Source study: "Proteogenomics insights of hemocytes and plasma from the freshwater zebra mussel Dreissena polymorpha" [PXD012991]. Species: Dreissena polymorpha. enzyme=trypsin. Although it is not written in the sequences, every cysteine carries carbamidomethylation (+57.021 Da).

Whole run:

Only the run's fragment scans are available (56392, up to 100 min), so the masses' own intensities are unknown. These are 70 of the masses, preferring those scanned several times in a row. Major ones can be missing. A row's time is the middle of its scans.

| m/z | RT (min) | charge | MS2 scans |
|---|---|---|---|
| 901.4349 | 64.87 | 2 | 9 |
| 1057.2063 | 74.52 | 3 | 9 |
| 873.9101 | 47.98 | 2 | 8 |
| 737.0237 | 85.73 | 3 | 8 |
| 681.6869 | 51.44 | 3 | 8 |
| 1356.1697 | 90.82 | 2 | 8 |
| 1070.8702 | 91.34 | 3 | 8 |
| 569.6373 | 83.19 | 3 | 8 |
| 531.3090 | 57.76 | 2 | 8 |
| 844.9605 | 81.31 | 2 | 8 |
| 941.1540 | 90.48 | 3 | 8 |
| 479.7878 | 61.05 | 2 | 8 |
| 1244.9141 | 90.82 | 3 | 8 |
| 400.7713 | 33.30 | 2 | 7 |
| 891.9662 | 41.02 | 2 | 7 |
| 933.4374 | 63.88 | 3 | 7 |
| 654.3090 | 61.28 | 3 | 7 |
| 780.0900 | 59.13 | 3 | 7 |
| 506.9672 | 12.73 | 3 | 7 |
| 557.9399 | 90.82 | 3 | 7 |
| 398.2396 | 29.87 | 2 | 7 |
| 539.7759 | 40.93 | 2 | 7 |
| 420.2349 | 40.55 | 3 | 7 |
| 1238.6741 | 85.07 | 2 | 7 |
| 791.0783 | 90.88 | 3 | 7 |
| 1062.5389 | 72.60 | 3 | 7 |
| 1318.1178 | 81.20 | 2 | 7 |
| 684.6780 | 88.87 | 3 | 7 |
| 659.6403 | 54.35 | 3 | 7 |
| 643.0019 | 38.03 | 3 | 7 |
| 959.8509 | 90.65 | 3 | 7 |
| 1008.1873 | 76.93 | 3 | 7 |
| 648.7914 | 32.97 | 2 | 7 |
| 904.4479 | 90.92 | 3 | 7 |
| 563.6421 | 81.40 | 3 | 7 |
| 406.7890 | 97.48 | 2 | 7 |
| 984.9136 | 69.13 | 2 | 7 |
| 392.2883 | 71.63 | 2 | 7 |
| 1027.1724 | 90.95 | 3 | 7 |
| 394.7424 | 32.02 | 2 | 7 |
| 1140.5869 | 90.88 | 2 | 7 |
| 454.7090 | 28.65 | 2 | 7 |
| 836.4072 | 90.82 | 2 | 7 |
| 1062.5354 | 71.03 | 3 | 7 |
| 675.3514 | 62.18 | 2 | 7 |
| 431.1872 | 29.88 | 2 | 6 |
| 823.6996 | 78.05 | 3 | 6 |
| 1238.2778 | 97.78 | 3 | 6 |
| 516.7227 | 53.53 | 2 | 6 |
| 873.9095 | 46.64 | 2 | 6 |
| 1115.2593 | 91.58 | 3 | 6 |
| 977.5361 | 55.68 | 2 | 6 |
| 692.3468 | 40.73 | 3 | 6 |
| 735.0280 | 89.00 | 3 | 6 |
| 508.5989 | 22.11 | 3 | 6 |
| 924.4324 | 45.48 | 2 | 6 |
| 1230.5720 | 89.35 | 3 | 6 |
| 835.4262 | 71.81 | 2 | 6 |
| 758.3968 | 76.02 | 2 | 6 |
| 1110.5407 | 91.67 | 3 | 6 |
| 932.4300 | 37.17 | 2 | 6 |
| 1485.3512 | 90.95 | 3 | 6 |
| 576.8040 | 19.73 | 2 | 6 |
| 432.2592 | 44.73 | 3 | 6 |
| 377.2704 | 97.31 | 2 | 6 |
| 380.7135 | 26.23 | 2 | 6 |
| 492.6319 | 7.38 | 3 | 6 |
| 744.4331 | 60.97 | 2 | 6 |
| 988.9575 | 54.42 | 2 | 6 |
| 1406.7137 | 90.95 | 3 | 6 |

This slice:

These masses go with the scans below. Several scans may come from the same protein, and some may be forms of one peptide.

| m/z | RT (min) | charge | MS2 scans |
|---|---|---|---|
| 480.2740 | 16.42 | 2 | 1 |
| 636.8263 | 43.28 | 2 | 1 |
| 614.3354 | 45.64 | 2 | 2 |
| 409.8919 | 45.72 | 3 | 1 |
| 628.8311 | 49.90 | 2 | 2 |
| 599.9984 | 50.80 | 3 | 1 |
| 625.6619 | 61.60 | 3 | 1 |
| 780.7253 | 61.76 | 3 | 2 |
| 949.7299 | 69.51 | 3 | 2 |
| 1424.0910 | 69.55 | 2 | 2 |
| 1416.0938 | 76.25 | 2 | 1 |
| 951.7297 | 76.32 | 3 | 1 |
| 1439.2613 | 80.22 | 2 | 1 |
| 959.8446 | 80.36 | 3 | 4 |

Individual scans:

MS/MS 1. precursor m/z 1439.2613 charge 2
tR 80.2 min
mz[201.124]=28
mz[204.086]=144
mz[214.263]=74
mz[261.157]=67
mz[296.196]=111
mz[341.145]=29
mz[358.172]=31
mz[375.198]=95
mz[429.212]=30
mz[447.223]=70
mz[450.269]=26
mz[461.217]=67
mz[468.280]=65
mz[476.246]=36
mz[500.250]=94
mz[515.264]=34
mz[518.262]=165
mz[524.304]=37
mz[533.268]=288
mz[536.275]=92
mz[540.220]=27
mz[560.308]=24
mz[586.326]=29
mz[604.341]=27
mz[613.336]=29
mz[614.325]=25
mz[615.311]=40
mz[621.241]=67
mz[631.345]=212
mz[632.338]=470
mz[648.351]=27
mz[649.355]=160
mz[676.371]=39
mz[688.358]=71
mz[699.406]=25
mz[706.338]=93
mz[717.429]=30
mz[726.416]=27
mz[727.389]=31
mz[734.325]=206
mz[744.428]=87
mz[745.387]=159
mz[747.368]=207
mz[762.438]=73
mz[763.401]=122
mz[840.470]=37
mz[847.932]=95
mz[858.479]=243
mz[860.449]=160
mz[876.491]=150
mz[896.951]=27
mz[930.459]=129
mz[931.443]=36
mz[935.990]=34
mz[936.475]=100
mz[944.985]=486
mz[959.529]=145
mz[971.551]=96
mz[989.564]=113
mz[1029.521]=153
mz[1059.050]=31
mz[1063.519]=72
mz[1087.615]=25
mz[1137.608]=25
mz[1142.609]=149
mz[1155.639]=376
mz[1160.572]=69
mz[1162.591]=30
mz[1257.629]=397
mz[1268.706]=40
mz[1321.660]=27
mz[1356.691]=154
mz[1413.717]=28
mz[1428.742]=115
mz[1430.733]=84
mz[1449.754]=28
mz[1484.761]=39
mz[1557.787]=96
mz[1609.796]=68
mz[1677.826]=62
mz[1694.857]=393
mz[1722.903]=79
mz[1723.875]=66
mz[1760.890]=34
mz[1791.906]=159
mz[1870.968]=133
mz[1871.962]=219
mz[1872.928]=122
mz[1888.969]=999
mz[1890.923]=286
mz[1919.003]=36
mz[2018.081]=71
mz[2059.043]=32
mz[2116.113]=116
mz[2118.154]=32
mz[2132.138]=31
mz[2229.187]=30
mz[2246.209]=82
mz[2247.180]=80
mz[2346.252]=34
Best match: LSLYTALGGIPPHECLPVVLDVGTNNK
Assignment confidence: 99%
Other possibilities: none in contention
Marked peaks: 1888.969 [y17]; 944.985 [y17 2+]; 632.338 [y6]; 1694.857 [y15]; 1155.639 [y11]; 533.268 [y5]; 858.479 [b9-H2O]; 1871.962 [y17-NH3]; 631.345 [b6-H2O]; 747.368 [y7]; 734.325 [int(PPHECL)]; 649.355 [b6]; 860.449 [y8]; 1791.906 [y16]; 876.491 [b9]; 959.529 [y9]; 1870.968 [y17-H2O]; 2116.113 [y20]; 1428.742 [y13]; 989.564 [b10]; 296.196 [b3-H2O]; 936.475 [y17-NH3 2+]; 1557.787 [y14]; 971.551 [b10-H2O]; 375.198 [y3]; 847.932 [y15 2+]; 744.428 [b7-H2O]; 1430.733 [parent-NH3 2+]; 2246.209 [b21]; 1722.903 [b16]; 762.438 [b7]; 2018.081 [b19]; 1609.796 [b15]; 261.157 [y2]; 461.217 [int(PPHE)]; 1677.826 [y15-NH3]; 615.311 [y6-NH3]; 1268.706 [y12]; 1919.003 [b18]; 476.246 [y4]; 515.264 [y5-H2O]; 935.990 [y17-H2O 2+]; 2059.043 [y19]; 358.172 [y3-NH3]; 2229.187 [y21]; 1449.754 [b14]; 201.124 [b2]; 614.325 [y6-H2O]; 1137.608 [y11-H2O]; 560.308 [b5-H2O]

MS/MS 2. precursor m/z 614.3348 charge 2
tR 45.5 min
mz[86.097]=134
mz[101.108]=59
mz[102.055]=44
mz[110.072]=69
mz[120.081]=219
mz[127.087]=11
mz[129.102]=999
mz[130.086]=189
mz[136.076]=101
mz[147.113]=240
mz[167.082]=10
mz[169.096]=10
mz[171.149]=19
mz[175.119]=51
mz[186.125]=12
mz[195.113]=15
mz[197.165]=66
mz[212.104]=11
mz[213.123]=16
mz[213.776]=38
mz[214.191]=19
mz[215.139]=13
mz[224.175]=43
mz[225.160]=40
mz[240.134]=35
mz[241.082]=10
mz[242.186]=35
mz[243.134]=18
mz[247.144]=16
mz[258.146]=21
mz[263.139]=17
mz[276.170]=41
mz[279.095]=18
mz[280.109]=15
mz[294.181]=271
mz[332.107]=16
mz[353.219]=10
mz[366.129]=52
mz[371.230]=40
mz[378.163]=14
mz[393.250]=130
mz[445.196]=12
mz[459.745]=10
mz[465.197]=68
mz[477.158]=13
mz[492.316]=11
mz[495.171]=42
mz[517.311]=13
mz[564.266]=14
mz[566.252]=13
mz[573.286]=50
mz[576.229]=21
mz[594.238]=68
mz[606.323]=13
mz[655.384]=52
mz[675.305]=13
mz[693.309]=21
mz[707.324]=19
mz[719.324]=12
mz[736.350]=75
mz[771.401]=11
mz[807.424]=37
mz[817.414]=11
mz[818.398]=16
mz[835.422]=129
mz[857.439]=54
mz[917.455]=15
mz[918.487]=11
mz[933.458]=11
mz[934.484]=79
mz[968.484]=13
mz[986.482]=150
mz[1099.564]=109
Best match: KLESDYVVFK
Assignment confidence: 99%
Other possibilities: none in contention
Marked peaks: 129.102 [y1-H2O]; 294.181 [y2]; 147.113 [y1]; 120.081 [Imm-F]; 130.086 [y1-NH3]; 986.482 [y8]; 86.097 [Imm-L/I]; 393.250 [y3]; 835.422 [b7]; 1099.564 [y9]; 136.076 [Imm-Y]; 934.484 [b8]; 736.350 [b6]; 465.197 [int(SDYV)]; 101.108 [a1]; 857.439 [y7]; 366.129 [int(SDY)]; 655.384 [y5]; 573.286 [b5]; 102.055 [Imm-E]; 224.175 [b2-H2O]; 495.171 [int(ESDY)]; 276.170 [y2-H2O]; 371.230 [b3]; 225.160 [b2-NH3]; 807.424 [a7]; 242.186 [b2]; 214.191 [a2]; 243.134 [int(LE)]; 279.095 [int(DY)]; 263.139 [int(YV)]; 818.398 [b7-NH3]; 332.107 [int(ESD)]; 247.144 [int(VF)]; 917.455 [b8-NH3]; 378.163 [int(DYV)]; 215.139 [int(LE-CO)]; 445.196 [int(LESD)]; 719.324 [b6-NH3]; 817.414 [b7-H2O]; 492.316 [y4]; 353.219 [b3-H2O]

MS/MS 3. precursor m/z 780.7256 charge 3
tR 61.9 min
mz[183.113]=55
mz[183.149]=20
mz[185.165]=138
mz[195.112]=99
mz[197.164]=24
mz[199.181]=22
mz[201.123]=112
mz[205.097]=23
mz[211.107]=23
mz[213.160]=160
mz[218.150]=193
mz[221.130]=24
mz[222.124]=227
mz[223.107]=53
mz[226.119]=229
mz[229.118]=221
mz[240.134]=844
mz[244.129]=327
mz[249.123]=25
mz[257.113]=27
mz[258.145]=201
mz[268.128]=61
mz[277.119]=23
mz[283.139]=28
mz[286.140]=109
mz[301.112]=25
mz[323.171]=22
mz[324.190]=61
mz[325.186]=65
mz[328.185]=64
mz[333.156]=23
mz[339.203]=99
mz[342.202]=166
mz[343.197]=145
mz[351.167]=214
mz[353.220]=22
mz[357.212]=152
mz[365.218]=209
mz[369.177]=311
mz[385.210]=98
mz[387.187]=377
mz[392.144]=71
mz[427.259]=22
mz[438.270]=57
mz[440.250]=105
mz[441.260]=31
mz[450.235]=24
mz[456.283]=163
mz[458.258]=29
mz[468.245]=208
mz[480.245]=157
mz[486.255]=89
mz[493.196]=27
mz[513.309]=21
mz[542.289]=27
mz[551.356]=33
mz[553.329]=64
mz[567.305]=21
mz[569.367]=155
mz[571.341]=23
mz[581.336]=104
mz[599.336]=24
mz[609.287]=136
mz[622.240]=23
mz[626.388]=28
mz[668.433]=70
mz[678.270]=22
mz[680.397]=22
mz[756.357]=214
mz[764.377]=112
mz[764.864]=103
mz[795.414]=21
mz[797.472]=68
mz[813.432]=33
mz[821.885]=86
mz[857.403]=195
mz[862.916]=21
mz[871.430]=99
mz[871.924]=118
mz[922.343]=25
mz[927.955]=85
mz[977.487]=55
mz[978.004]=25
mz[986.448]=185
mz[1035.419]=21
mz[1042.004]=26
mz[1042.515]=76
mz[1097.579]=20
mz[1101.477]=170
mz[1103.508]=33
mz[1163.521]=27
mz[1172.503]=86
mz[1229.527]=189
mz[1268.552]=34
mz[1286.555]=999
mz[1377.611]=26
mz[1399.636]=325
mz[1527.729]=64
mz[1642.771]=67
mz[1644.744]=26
Best match: EKEVIVDKIGGADETFEDFAK
Assignment confidence: 99%
Other possibilities: none in contention
Marked peaks: 1286.555 [y12]; 240.134 [b2-H2O]; 387.187 [b3]; 244.129 [int(DK)]; 1399.636 [y13]; 369.177 [b3-H2O]; 229.118 [int(EV)]; 756.357 [y6]; 365.218 [y3]; 468.245 [b4-H2O]; 258.145 [b2]; 857.403 [y7]; 218.150 [y2]; 1229.527 [y11]; 986.448 [y8]; 1101.477 [y9]; 342.202 [int(EVI)]; 456.283 [int(IVDK)]; 213.160 [int(VI)]; 480.245 [y4]; 357.212 [int(KEV)]; 343.197 [int(VDK)]; 185.165 [int(VI-CO)]; 609.287 [y5]; 201.123 [y2-NH3]; 764.377 [y14 2+]; 581.336 [b5-H2O]; 339.203 [int(KEV-H2O)]; 486.255 [b4]; 821.885 [y15 2+]; 1172.503 [y10]; 927.955 [y17 2+]; 392.144 [int(FED)]; 1642.771 [y15]; 1527.729 [y14]; 328.185 [int(IVD)]; 324.190 [int(EVI-H2O)]; 183.113 [y3 2+]; 977.487 [y18 2+]; 1268.552 [y12-H2O]; 813.432 [b7]; 458.258 [a4]; 493.196 [int(DETF)]; 1042.004 [y19 2+]; 249.123 [int(TF)]; 301.112 [int(GGAD)]; 599.336 [b5]; 221.130 [int(TF-CO)]; 277.119 [int(FE)]; 211.107 [int(EV-H2O)]; 571.341 [a5]; 680.397 [b6-H2O]; 795.414 [b7-H2O]

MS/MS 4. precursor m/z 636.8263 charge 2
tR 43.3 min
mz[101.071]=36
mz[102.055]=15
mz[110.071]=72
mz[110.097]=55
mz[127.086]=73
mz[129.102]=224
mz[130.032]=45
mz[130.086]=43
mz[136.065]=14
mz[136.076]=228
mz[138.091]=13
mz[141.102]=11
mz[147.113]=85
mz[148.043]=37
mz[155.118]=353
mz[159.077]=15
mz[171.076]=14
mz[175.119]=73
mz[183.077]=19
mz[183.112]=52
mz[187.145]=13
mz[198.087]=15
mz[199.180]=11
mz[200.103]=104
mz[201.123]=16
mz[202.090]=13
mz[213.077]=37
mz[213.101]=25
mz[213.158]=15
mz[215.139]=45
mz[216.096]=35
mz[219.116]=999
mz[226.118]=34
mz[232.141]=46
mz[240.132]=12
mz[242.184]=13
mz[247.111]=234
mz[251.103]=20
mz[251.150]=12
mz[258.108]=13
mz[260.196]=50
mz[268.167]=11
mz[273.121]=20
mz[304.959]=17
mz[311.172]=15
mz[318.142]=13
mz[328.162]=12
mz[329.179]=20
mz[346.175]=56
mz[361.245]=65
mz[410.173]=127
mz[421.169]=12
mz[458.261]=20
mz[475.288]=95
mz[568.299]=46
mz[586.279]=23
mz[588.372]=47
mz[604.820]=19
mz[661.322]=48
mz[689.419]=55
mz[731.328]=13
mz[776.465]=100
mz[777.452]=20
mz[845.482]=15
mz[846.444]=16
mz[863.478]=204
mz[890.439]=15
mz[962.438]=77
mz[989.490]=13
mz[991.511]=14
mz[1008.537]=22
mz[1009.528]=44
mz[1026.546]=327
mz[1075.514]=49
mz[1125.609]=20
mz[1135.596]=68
Best match: M[Oxidation]VYSSTLNTLK
Assignment confidence: 99%
Other possibilities: none in contention
Marked peaks: 219.116 [a2]; 1026.546 [y9]; 247.111 [b2]; 136.076 [Imm-Y]; 129.102 [y1-H2O]; 863.478 [y8]; 410.173 [b3]; 475.288 [y4]; 147.113 [y1]; 361.245 [y3]; 346.175 [b3-CH4SO]; 689.419 [y6]; 183.112 [b2-CH4SO]; 260.196 [y2]; 588.372 [y5]; 215.139 [int(TL)]; 1009.528 [y9-NH3]; 130.086 [y1-NH3]; 216.096 [int(NT)]; 1008.537 [y9-H2O]; 251.103 [int(YS)]; 1125.609 [y10]; 458.261 [y4-NH3]; 329.179 [int(TLN)]; 311.172 [int(TLN-H2O)]; 198.087 [int(NT-H2O)]; 187.145 [int(TL-CO)]; 242.184 [y2-H2O]

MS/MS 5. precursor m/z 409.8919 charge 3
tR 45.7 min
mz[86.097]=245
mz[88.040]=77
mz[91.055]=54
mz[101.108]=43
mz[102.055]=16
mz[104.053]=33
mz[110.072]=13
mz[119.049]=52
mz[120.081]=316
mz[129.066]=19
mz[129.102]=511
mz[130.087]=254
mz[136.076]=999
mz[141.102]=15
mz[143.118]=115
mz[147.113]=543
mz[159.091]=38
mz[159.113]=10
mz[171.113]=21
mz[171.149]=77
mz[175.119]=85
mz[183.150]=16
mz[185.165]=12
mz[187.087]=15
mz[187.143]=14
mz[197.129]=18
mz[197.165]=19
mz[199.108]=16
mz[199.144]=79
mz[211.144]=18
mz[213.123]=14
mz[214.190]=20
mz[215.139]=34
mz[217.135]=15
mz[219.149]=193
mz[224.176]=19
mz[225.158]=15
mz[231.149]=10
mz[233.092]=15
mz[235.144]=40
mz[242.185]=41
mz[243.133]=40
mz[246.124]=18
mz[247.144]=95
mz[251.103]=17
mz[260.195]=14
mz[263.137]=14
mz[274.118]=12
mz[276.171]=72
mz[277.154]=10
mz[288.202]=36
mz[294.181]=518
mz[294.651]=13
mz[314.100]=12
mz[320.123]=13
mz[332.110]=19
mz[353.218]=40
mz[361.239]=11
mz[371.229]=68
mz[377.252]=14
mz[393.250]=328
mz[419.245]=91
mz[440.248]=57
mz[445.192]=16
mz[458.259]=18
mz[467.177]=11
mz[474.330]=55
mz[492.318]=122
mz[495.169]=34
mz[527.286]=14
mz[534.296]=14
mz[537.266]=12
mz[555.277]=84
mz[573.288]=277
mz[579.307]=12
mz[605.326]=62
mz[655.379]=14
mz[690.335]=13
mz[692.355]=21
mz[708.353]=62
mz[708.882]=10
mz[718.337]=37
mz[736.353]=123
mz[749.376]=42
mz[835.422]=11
Same neutral mass as scan 2, in a different charge state and at about the same time. The peaks in common include scan 2's b5, b6, b7, y1, y2, y3, y4 and y5.
Best match: KLESDYVVFK
Assignment confidence: 99%
Other possibilities: none in contention
Marked peaks: 136.076 [Imm-Y]; 147.113 [y1]; 294.181 [y2]; 129.102 [y1-H2O]; 393.250 [y3]; 120.081 [Imm-F]; 573.288 [b5]; 130.087 [y1-NH3]; 86.097 [Imm-L/I]; 219.149 [int(VF-CO)]; 736.353 [b6]; 492.318 [y4]; 247.144 [int(VF)]; 555.277 [b5-H2O]; 199.144 [int(VV)]; 88.040 [Imm-D]; 171.149 [int(VV-CO)]; 276.171 [y2-H2O]; 371.229 [b3]; 708.353 [a6]; 440.248 [b4-H2O]; 101.108 [a1]; 242.185 [b2]; 243.133 [int(LE)]; 353.218 [b3-H2O]; 235.144 [int(YV-CO)]; 718.337 [b6-H2O]; 215.139 [int(LE-CO)]; 495.169 [int(ESDY)]; 214.190 [a2]; 224.176 [b2-H2O]; 332.110 [int(ESD)]; 458.259 [b4]; 197.129 [y3 2+]; 102.055 [Imm-E]; 445.192 [int(LESD)]; 225.158 [b2-NH3]; 655.379 [y5]; 263.137 [int(YV)]; 314.100 [int(ESD-H2O)]; 835.422 [b7]; 277.154 [y2-NH3]

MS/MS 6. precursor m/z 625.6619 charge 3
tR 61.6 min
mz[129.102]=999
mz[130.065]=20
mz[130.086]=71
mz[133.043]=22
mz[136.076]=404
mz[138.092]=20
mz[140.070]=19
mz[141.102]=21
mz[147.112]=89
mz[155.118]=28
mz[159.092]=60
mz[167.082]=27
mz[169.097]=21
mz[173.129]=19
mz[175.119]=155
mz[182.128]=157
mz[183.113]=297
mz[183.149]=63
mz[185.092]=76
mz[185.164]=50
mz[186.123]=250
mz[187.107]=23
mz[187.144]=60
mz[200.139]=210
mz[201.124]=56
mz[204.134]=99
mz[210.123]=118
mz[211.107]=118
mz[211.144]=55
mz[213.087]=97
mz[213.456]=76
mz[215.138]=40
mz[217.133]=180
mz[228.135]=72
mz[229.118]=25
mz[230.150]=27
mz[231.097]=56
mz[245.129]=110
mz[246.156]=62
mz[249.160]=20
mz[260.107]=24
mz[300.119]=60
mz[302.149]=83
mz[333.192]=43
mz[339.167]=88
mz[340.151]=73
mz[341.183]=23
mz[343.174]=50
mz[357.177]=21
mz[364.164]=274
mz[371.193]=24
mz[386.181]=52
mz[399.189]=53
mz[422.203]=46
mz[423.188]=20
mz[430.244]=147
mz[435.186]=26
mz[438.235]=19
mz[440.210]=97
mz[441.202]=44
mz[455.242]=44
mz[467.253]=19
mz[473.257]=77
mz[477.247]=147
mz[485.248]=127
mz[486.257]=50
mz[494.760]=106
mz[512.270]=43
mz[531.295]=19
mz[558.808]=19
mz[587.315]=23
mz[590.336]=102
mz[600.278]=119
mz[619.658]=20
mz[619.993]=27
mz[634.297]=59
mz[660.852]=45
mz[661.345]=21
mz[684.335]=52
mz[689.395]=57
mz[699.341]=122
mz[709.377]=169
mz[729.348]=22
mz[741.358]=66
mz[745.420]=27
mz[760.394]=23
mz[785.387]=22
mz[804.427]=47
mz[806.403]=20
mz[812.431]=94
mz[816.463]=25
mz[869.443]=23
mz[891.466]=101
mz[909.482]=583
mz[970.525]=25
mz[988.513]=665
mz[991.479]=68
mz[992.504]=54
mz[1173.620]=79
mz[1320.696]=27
Best match: QVETPFGKPSDVLLCGK
Assignment confidence: 99%
Other possibilities: none in contention
Marked peaks: 129.102 [y1-H2O]; 988.513 [y9]; 364.164 [y3]; 186.123 [y2-H2O]; 200.139 [a2]; 709.377 [y13 2+]; 430.244 [int(PFGK)]; 477.247 [y4]; 210.123 [b2-H2O]; 211.107 [b2-NH3]; 494.760 [y9 2+]; 590.336 [y5]; 891.466 [y8]; 204.134 [y2]; 440.210 [b4-H2O]; 147.112 [y1]; 339.167 [b3-H2O]; 302.149 [int(PFG)]; 1173.620 [y11]; 340.151 [b3-NH3]; 228.135 [b2]; 130.086 [y1-NH3]; 741.358 [b7-H2O]; 300.119 [int(PSD)]; 689.395 [y6]; 399.189 [int(PSDV)]; 684.335 [b6-H2O]; 804.427 [y7]; 660.852 [y12 2+]; 441.202 [b4-NH3]; 512.270 [int(PSDVL)]; 333.192 [int(FGK)]; 619.993 [parent-H2O 3+ M+1]; 1320.696 [y12]; 587.315 [y11 2+]; 187.107 [y2-NH3]; 869.443 [b8-H2O]; 133.043 [Imm-C(cam)]; 357.177 [b3]; 619.658 [parent-H2O 3+]; 558.808 [y10 2+]

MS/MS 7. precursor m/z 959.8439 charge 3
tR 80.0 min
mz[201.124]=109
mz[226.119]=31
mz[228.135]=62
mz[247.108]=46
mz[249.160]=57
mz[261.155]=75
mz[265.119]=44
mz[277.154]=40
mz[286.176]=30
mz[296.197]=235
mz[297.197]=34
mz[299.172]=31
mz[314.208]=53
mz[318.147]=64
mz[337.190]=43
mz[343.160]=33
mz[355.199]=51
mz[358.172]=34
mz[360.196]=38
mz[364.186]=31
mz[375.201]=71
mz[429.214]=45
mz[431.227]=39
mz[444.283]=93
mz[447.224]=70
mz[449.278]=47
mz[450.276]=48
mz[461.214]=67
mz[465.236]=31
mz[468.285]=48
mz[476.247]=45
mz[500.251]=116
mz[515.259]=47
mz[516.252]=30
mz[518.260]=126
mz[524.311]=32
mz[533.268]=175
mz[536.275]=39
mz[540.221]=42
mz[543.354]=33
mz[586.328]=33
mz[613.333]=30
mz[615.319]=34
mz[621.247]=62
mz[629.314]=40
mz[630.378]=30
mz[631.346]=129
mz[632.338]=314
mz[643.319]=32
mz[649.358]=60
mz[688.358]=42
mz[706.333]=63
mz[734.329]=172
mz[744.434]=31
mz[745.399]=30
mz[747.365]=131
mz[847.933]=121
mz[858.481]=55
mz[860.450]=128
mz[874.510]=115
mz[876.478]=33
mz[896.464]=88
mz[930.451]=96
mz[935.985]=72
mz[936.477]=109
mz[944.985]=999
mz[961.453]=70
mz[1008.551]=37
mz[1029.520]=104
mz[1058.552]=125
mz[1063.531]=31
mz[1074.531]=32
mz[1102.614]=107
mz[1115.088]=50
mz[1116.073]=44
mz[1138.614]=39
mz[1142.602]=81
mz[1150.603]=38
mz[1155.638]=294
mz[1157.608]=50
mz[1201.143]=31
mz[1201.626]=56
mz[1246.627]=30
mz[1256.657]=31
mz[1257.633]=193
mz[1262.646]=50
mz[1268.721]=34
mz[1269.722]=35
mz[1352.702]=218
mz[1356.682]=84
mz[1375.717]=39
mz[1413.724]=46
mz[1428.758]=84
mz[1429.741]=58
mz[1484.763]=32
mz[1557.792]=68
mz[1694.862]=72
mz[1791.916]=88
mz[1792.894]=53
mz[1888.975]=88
Same neutral mass as scan 1, at another charge and at about the same time. The peaks in common include that scan's y12, y13, y14, y15, y15 2+, y16, y17 and y17 2+.
Best match: LSLYTALGGIPPHECLPVVLDVGTNNK
Assignment confidence: 99%
Other possibilities: none in contention
Marked peaks: 944.985 [y17 2+]; 632.338 [y6]; 1155.638 [y11]; 296.197 [b3-H2O]; 533.268 [y5]; 734.329 [int(PPHECL)]; 747.365 [y7]; 631.346 [b6-H2O]; 860.450 [y8]; 1058.552 [y20 2+]; 847.933 [y15 2+]; 201.124 [b2]; 936.477 [y17-NH3 2+]; 896.464 [y16 2+]; 1791.916 [y16]; 1888.975 [y17]; 1428.758 [y13]; 261.155 [y2]; 1694.862 [y15]; 935.985 [y17-H2O 2+]; 375.201 [y3]; 1557.792 [y14]; 461.214 [int(PPHE)]; 621.247 [int(PPHEC)]; 228.135 [int(LGG)]; 649.358 [b6]; 249.160 [int(LY-CO)]; 1201.626 [b23 2+]; 858.481 [b9-H2O]; 314.208 [b3]; 1115.088 [y21 2+]; 515.259 [y5-H2O]; 247.108 [int(YT-H2O)]; 476.247 [y4]; 265.119 [int(YT)]; 540.221 [int(HECL)]; 277.154 [int(LY)]; 1138.614 [y11-NH3]; 1150.603 [y22 2+]; 1269.722 [y12 M+1]; 358.172 [y3-NH3]; 615.319 [y6-NH3]; 1268.721 [y12]; 876.478 [b9]; 524.311 [int(PVVLD)]; 1201.143 [y23 2+]; 744.434 [b7-H2O]; 364.186 [int(SLY)]; 465.236 [int(SLYT)]; 299.172 [int(ALGG)]; 286.176 [int(TAL)]

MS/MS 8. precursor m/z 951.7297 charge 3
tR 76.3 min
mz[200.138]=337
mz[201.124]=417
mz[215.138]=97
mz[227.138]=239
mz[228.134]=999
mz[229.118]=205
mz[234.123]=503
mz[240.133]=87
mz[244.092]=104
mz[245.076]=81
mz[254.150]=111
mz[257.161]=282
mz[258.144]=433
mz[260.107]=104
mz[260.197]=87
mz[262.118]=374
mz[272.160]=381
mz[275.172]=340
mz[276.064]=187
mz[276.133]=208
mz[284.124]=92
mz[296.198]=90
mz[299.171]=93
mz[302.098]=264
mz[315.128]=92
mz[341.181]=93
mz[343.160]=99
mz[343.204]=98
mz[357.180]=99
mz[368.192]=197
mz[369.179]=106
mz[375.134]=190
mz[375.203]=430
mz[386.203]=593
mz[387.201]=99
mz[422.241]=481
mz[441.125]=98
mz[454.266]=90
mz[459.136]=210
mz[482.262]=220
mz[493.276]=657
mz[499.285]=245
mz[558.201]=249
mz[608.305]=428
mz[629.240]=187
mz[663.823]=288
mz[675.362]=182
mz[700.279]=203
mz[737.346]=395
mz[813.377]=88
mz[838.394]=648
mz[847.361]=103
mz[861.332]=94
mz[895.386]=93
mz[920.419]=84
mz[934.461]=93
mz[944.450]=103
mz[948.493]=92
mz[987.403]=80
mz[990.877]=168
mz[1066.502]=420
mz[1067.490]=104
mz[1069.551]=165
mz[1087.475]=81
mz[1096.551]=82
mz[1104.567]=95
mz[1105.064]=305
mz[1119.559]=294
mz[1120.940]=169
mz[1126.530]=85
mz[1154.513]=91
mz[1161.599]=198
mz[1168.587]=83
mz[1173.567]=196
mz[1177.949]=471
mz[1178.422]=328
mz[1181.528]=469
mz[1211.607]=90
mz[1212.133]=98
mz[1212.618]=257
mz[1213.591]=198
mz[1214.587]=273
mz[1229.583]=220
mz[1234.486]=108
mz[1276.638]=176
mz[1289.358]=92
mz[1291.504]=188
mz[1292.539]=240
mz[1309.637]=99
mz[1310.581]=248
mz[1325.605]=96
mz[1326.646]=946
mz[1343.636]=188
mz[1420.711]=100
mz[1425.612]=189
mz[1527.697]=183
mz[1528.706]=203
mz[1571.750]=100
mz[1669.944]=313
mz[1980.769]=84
Best match: SALNIDCVMQCNDEDDLTEDAFQK and a sodium ion in place of a proton (+21.982 Da), position not fixed by the fragments
Assignment confidence: 90%
Other possibilities: none in contention
Marked peaks: 493.276 [y4]; 838.394 [y7]; 386.203 [b4]; 422.241 [y3]; 1177.949 [y19 2+]; 1181.528 [y10]; 258.144 [y2-NH3]; 608.305 [y5]; 1066.502 [y9]; 737.346 [y6]; 272.160 [b3]; 275.172 [y2]; 257.161 [y2-H2O]; 1310.581 [y11]; 499.285 [b5]; 1292.539 [b11]; 482.262 [b5-NH3]; 368.192 [b4-H2O]; 375.134 [int(DCV)]; 1291.504 [y21 2+]; 990.877 [y16 2+]; 254.150 [b3-H2O]; 1234.486 [y20 2+]; 369.179 [y6 2+]; 343.160 [int(NID)]; 861.332 [y14 2+]; 299.171 [int(ALN)]; 934.461 [y8-NH3]; 1980.769 [y16]

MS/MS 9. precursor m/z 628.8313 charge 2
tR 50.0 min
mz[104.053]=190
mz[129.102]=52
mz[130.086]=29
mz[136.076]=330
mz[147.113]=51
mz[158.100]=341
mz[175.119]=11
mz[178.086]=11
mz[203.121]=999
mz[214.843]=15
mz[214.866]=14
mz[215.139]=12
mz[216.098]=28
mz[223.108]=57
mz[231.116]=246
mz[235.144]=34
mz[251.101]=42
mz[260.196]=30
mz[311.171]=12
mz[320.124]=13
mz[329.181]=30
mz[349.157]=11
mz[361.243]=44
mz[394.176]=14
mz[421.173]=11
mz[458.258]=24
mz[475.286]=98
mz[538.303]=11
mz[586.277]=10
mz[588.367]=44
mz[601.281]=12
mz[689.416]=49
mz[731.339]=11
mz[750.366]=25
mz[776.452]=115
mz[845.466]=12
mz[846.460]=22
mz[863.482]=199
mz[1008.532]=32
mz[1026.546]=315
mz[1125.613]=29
Relative to scan 4, the neutral mass is about 15.99 Da lighter. Recurring here: scan 4's y2, y3, y4, y5, y6, y8, y9 and y10. Moved by the same mass: scan 4's b2 to 231.116, b3 to 394.176.
Best match: MVYSSTLNTLK
Assignment confidence: 99%
Other possibilities: none in contention
Marked peaks: 203.121 [a2]; 136.076 [Imm-Y]; 1026.546 [y9]; 231.116 [b2]; 863.482 [y8]; 104.053 [Imm-M]; 776.452 [y7]; 475.286 [y4]; 223.108 [int(YS-CO)]; 129.102 [y1-H2O]; 147.113 [y1]; 689.416 [y6]; 588.367 [y5]; 361.243 [y3]; 251.101 [int(YS)]; 1008.532 [y9-H2O]; 329.181 [int(TLN)]; 260.196 [y2]; 130.086 [y1-NH3]; 1125.613 [y10]; 216.098 [int(NT)]; 458.258 [y4-NH3]; 846.460 [y8-NH3]; 394.176 [b3]; 845.466 [y8-H2O]; 215.139 [int(TL)]; 311.171 [int(TLN-H2O)]

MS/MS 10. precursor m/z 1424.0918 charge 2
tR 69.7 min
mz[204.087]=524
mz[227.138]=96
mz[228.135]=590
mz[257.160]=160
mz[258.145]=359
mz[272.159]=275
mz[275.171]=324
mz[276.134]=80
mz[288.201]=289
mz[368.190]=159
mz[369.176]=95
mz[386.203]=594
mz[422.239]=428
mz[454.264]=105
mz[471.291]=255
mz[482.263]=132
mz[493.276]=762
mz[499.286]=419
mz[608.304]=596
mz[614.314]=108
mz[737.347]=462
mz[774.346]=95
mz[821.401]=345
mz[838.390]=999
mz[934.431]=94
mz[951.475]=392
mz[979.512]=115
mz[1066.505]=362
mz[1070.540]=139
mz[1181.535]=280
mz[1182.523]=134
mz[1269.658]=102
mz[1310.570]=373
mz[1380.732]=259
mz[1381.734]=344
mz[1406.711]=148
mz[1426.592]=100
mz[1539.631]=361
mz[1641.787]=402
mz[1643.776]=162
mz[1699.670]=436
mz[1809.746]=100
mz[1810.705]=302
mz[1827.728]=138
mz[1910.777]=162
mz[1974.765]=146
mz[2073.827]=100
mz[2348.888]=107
Relative to scan 8, this peptide measures about 6.00 Da lighter. Recurring here: that scan's y3, y4, y5, y6, y7, y9, y10 and y11. Moved by the same mass: scan 8's y16 to 1974.765.
Best match: SALNIDCVM[Oxidation]QCNDEDDLTEDAFQK
Assignment confidence: 99%
Other possibilities: none in contention
Marked peaks: 838.390 [y7]; 493.276 [y4]; 608.304 [y5]; 386.203 [b4]; 228.135 [int(LN)]; 737.347 [y6]; 1699.670 [y14]; 422.239 [y3]; 499.286 [b5]; 951.475 [y8]; 1310.570 [y11]; 1066.505 [y9]; 1539.631 [y13]; 258.145 [y2-NH3]; 275.171 [y2]; 1810.705 [y15-NH3]; 1181.535 [y10]; 272.159 [b3]; 471.291 [a5]; 1910.777 [y16-CH4SO]; 257.160 [y2-H2O]; 368.190 [b4-H2O]; 1974.765 [y16]; 1827.728 [y15]; 482.263 [b5-NH3]; 614.314 [b6]; 2348.888 [y19]; 2073.827 [y17]; 774.346 [b7]; 369.176 [b4-NH3]; 276.134 [int(FQ)]

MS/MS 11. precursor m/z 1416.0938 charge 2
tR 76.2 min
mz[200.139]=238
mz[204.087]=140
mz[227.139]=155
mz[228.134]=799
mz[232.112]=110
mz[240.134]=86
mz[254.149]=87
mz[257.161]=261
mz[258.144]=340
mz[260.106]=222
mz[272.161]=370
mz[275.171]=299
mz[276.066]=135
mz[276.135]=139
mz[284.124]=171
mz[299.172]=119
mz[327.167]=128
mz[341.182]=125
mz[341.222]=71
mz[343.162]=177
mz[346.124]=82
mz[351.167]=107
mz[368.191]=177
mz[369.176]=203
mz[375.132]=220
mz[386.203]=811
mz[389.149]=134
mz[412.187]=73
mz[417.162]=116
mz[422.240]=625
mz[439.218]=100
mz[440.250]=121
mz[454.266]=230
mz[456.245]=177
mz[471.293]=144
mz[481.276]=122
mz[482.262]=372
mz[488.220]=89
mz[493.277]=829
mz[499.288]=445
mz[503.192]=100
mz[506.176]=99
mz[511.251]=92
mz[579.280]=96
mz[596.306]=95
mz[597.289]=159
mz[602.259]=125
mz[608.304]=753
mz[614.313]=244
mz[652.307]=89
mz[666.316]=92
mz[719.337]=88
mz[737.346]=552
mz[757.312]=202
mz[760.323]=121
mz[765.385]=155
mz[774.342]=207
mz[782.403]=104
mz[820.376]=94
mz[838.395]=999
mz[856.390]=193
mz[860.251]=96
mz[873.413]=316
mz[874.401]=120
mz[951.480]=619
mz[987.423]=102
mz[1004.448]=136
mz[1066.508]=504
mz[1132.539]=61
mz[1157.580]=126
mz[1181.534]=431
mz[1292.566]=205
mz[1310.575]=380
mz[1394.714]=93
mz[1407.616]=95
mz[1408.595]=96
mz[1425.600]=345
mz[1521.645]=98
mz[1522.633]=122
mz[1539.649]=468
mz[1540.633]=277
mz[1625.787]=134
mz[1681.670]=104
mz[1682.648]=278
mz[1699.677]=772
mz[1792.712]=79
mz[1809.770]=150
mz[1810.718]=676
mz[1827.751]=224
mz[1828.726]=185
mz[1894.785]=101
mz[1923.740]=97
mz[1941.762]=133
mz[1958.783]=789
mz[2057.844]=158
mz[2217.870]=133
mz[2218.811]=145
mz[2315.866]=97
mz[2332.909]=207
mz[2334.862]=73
Against scan 10, the neutral mass is about 16.00 Da lighter. The peaks in common include scan 10's y6, y7, y8, y9, y10, y11, y13 and y14. Shifted by that mass: that scan's y16 to 1958.783, y17 to 2057.844, y19 to 2332.909.
Best match: SALNIDCVMQCNDEDDLTEDAFQK
Assignment confidence: 99%
Other possibilities: none in contention
Marked peaks: 838.395 [y7]; 493.277 [y4]; 386.203 [b4]; 228.134 [int(LN)]; 1958.783 [y16]; 1699.677 [y14]; 608.304 [y5]; 1810.718 [y15-NH3]; 422.240 [y3]; 951.480 [y8]; 737.346 [y6]; 1066.508 [y9]; 1539.649 [y13]; 499.288 [b5]; 1181.534 [y10]; 1310.575 [y11]; 482.262 [b5-NH3]; 272.161 [b3]; 1425.600 [y12]; 258.144 [y2-NH3]; 873.413 [b8]; 275.171 [y2]; 1682.648 [y14-NH3]; 257.161 [y2-H2O]; 614.313 [b6]; 200.139 [int(LN-CO)]; 260.106 [int(CV)]; 375.132 [int(DCV)]; 2332.909 [y19]; 774.342 [b7]; 369.176 [b4-NH3]; 757.312 [b7-NH3]; 856.390 [b8-NH3]; 368.191 [b4-H2O]; 456.245 [int(LNID)]; 343.162 [int(NID)]; 597.289 [b6-NH3]; 2057.844 [y17]; 471.293 [a5]; 276.135 [int(FQ)]; 1004.448 [b9]; 276.066 [int(DC)]; 389.149 [int(IDC)]; 2217.870 [y18]; 1941.762 [y16-NH3]; 481.276 [b5-H2O]; 299.172 [int(ALN)]; 417.162 [int(TEDA)]; 232.112 [int(CV-CO)]; 1681.670 [y14-H2O]; 987.423 [b9-NH3]; 503.192 [int(NIDC)]; 506.176 [int(DCVM)]; 1521.645 [y13-H2O]; 2315.866 [y19-NH3]; 596.306 [b6-H2O]; 820.376 [y7-H2O]; 488.220 [int(IDCV)]; 719.337 [y6-H2O]; 254.149 [b3-H2O]; 346.124 [int(TED)]

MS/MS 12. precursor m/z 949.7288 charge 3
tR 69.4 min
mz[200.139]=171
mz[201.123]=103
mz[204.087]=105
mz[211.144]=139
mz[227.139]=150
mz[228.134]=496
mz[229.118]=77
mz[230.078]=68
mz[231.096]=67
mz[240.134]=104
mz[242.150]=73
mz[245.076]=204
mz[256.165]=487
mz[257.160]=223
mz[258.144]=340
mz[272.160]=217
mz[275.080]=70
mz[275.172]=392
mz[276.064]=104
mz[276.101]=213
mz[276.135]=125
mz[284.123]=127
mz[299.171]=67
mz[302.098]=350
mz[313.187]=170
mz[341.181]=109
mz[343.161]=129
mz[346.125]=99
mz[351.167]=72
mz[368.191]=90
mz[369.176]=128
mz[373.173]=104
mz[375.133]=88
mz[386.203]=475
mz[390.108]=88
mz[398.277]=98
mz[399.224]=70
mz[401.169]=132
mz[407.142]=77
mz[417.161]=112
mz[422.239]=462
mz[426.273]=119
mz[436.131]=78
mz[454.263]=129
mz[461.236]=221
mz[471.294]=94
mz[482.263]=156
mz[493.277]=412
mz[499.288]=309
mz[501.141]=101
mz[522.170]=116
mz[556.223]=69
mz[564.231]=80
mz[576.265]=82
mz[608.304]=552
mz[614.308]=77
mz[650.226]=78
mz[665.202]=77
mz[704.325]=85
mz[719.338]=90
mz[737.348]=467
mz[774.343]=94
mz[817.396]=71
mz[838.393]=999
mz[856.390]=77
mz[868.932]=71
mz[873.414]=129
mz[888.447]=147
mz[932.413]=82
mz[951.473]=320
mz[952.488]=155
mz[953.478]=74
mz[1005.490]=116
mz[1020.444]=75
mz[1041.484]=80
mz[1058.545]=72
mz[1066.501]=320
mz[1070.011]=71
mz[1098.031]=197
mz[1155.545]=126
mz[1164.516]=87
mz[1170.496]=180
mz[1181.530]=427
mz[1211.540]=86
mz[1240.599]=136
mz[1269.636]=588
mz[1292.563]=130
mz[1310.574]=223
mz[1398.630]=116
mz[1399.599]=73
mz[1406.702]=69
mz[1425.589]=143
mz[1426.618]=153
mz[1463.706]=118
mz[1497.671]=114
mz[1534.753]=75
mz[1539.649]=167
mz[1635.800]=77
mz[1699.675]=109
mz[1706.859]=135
Same neutral mass as scan 10, in a different charge state and at about the same time. Recurring here: that scan's y6, y7, y8, y9, y10, y11, y13 and y14.
Best match: SALNIDCVM[Oxidation]QCNDEDDLTEDAFQK
Assignment confidence: 99%
Other possibilities: none in contention
Marked peaks: 838.393 [y7]; 608.304 [y5]; 228.134 [int(LN)]; 386.203 [b4]; 737.348 [y6]; 422.239 [y3]; 1181.530 [y10]; 493.277 [y4]; 275.172 [y2]; 258.144 [y2-NH3]; 951.473 [y8]; 1066.501 [y9]; 499.288 [b5]; 257.160 [y2-H2O]; 1310.574 [y11]; 272.160 [b3]; 276.101 [int(M[Oxidation]Q)]; 245.076 [int(DE)]; 200.139 [int(LN-CO)]; 1539.649 [y13]; 482.263 [b5-NH3]; 1425.589 [y12]; 1292.563 [y11-H2O]; 873.414 [b8]; 343.161 [int(NID)]; 369.176 [y6 2+]; 276.135 [int(FQ)]; 522.170 [int(DCVM[Oxidation])]; 417.161 [int(TEDA)]; 1699.675 [y14]; 276.064 [int(DC)]; 201.123 [int(ID-CO)]; 346.125 [int(TED)]; 774.343 [b7]; 471.294 [a5]; 719.338 [y6-H2O]; 368.191 [b4-H2O]; 390.108 [int(CND)]; 375.133 [int(DCV)]; 436.131 [int(M[Oxidation]QC)]; 614.308 [b6]; 229.118 [int(ID)]; 407.142 [int(CVM[Oxidation])]; 856.390 [b8-NH3]; 1020.444 [b9]; 275.080 [int(CN)]; 230.078 [int(ND)]; 299.171 [int(ALN)]; 231.096 [int(TE)]
Likely also present: AAIIGLDGGASWTTAGHPNGIALQDGEGAK (3+), giving 256.165 [b3]; 426.273 [b5]; 461.236 [y5]; 576.265 [y6]; 704.325 [y7]; 888.447 [y9]; 1058.545 [y11]; 1269.636 [y13]; 1406.702 [y14]; 1534.753 [y16]; 1635.800 [y17]

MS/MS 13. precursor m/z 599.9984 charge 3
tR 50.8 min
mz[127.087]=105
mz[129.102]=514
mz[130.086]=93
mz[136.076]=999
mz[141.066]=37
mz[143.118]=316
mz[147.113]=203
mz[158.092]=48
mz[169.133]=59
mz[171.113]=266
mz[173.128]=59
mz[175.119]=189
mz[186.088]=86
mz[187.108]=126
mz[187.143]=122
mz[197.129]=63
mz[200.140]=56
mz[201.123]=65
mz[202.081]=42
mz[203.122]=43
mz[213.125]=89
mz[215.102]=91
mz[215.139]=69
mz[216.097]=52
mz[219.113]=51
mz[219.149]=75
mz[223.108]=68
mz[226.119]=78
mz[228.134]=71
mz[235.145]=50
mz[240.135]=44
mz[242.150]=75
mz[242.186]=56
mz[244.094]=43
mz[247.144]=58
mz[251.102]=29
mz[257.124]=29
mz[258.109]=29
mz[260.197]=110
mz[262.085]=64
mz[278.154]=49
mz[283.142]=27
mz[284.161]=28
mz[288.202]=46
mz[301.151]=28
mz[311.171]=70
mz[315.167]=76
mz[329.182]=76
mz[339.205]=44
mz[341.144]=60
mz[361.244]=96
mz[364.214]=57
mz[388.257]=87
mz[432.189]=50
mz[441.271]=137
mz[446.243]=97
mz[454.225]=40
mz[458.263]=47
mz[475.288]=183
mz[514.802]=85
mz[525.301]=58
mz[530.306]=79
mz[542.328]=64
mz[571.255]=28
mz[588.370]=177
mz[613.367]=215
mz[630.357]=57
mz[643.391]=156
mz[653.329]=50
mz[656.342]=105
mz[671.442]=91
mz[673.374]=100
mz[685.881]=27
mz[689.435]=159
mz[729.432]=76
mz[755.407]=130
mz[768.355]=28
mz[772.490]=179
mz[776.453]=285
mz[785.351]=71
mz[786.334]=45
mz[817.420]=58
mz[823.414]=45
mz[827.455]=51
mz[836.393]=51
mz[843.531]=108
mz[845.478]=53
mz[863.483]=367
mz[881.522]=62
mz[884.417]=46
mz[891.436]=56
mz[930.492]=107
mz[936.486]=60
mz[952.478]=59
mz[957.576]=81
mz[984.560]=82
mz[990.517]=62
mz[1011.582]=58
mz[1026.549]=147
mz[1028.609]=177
Against scan 9, the neutral mass is about 541.33 Da heavier. The peaks in common include scan 9's y1, y2, y3, y4, y5, y7, y8 and y9.
Best match: IKEK[Carbamyl]MVYSSTLNTLK
Assignment confidence: 80%
Other possibilities: IK[Carbamyl]EKMVYSSTLNTLK, 5%
Positional isomers that this scan does not fully resolve.
Marked peaks (best match): 136.076 [Imm-Y]; 129.102 [y1-H2O]; 863.483 [y8]; 776.453 [y7]; 147.113 [y1]; 475.288 [y4]; 588.370 [y5]; 1026.549 [y9]; 755.407 [b6-NH3]; 260.197 [y2]; 656.342 [b5-NH3]; 673.374 [b5]; 361.244 [y3]; 130.086 [y1-NH3]; 329.182 [int(TLN)]; 311.171 [int(TLN-H2O)]; 542.328 [b4]; 525.301 [b4-NH3]; 242.186 [b2]; 845.478 [y8-H2O]; 432.189 [int(EK[Carbamyl]M)]; 458.263 [y4-NH3]

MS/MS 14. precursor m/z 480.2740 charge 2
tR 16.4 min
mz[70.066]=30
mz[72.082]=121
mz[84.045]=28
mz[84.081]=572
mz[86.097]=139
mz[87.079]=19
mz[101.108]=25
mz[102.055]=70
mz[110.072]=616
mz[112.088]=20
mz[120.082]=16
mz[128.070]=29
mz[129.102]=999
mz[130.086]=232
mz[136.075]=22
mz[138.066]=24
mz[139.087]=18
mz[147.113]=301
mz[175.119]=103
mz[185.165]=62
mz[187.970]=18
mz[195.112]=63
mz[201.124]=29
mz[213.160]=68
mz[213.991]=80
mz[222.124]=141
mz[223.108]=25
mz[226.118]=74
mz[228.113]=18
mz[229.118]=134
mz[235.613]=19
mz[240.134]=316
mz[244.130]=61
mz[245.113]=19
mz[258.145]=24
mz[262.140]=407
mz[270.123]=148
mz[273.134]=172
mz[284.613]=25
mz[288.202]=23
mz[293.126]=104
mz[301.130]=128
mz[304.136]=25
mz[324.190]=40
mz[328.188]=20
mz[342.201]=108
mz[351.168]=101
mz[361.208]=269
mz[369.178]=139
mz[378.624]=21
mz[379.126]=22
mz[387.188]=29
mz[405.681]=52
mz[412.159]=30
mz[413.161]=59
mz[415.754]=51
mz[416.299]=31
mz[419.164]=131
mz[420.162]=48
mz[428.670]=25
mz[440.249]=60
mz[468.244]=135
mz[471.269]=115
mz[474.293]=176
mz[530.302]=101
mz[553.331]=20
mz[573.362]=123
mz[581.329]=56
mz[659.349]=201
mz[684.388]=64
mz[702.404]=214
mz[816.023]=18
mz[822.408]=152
Against scan 3, this peptide measures about 1380.62 Da lighter. Shared peaks include scan 3's b2 and b3. Shifted by that mass: scan 3's y14 to 147.113 (y1 here).
Best match: EKEVIVDK
Assignment confidence: 99%
Other possibilities: none in contention
Marked peaks: 129.102 [y1-H2O]; 84.081 [Imm-K-NH3]; 262.140 [y2]; 240.134 [b2-H2O]; 147.113 [y1]; 361.208 [y3]; 130.086 [y1-NH3]; 702.404 [y6]; 474.293 [y4]; 86.097 [Imm-L/I]; 369.178 [b3-H2O]; 468.244 [b4-H2O]; 573.362 [y5]; 72.082 [Imm-V]; 471.269 [parent-H2O 2+]; 342.201 [int(EVI)]; 102.055 [a1]; 684.388 [y6-H2O]; 244.130 [y2-H2O]; 581.329 [b5-H2O]; 415.754 [y7 2+]; 324.190 [int(EVI-H2O)]; 387.188 [b3]; 84.045 [Imm-E-H2O]; 101.108 [Imm-K]; 258.145 [b2]; 328.188 [int(IVD)]; 245.113 [y2-NH3]

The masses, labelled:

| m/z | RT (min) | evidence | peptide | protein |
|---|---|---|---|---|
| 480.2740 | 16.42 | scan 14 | EKEVIVDK | ADF-H domain-containing protein (A0A9D4R1D6) |
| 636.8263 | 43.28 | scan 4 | M[Oxidation]VYSSTLNTLK | ADF-H domain-containing protein (A0A9D4R1D6) |
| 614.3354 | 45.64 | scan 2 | KLESDYVVFK | ADF-H domain-containing protein (A0A9D4R1D6) |
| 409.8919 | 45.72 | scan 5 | KLESDYVVFK | ADF-H domain-containing protein (A0A9D4R1D6) |
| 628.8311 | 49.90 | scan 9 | MVYSSTLNTLK | ADF-H domain-containing protein (A0A9D4R1D6) |
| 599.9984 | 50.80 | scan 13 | IKEK[Carbamyl]MVYSSTLNTLK (site uncertain) | ADF-H domain-containing protein (A0A9D4R1D6) |
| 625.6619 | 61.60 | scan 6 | QVETPFGKPSDVLLCGK | S-methyl-5'-thioadenosine phosphorylase (A0A9D4IHI9) |
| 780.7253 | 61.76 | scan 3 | EKEVIVDKIGGADETFEDFAK | ADF-H domain-containing protein (A0A9D4R1D6) |
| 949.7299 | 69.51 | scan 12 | SALNIDCVM[Oxidation]QCNDEDDLTEDAFQK | ADF-H domain-containing protein (A0A9D4R1D6) |
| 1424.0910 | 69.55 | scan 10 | SALNIDCVM[Oxidation]QCNDEDDLTEDAFQK | ADF-H domain-containing protein (A0A9D4R1D6) |
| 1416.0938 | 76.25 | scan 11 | SALNIDCVMQCNDEDDLTEDAFQK | ADF-H domain-containing protein (A0A9D4R1D6) |
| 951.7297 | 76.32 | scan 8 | SALNIDCVMQCNDEDDLTEDAFQK, carrying a sodium ion in place of a proton (+21.982 Da) at an undetermined site | ADF-H domain-containing protein (A0A9D4R1D6) |
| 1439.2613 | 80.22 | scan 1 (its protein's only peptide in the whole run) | LSLYTALGGIPPHECLPVVLDVGTNNK | Malic enzyme N-terminal domain-containing protein (A0A9D4CIY1) (rests on one peptide) |
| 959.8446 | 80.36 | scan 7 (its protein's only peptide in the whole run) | LSLYTALGGIPPHECLPVVLDVGTNNK | Malic enzyme N-terminal domain-containing protein (A0A9D4CIY1) (rests on one peptide) |

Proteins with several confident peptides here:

- Scans 2, 3, 4, 5, 8, 9, 10, 11, 12, 13 and 14: 6 peptides of ADF-H domain-containing protein (DPMN_093834, A0A9D4R1D6). These scans cover residues 23-32, 36-56 and 90-128 of its 132 residues.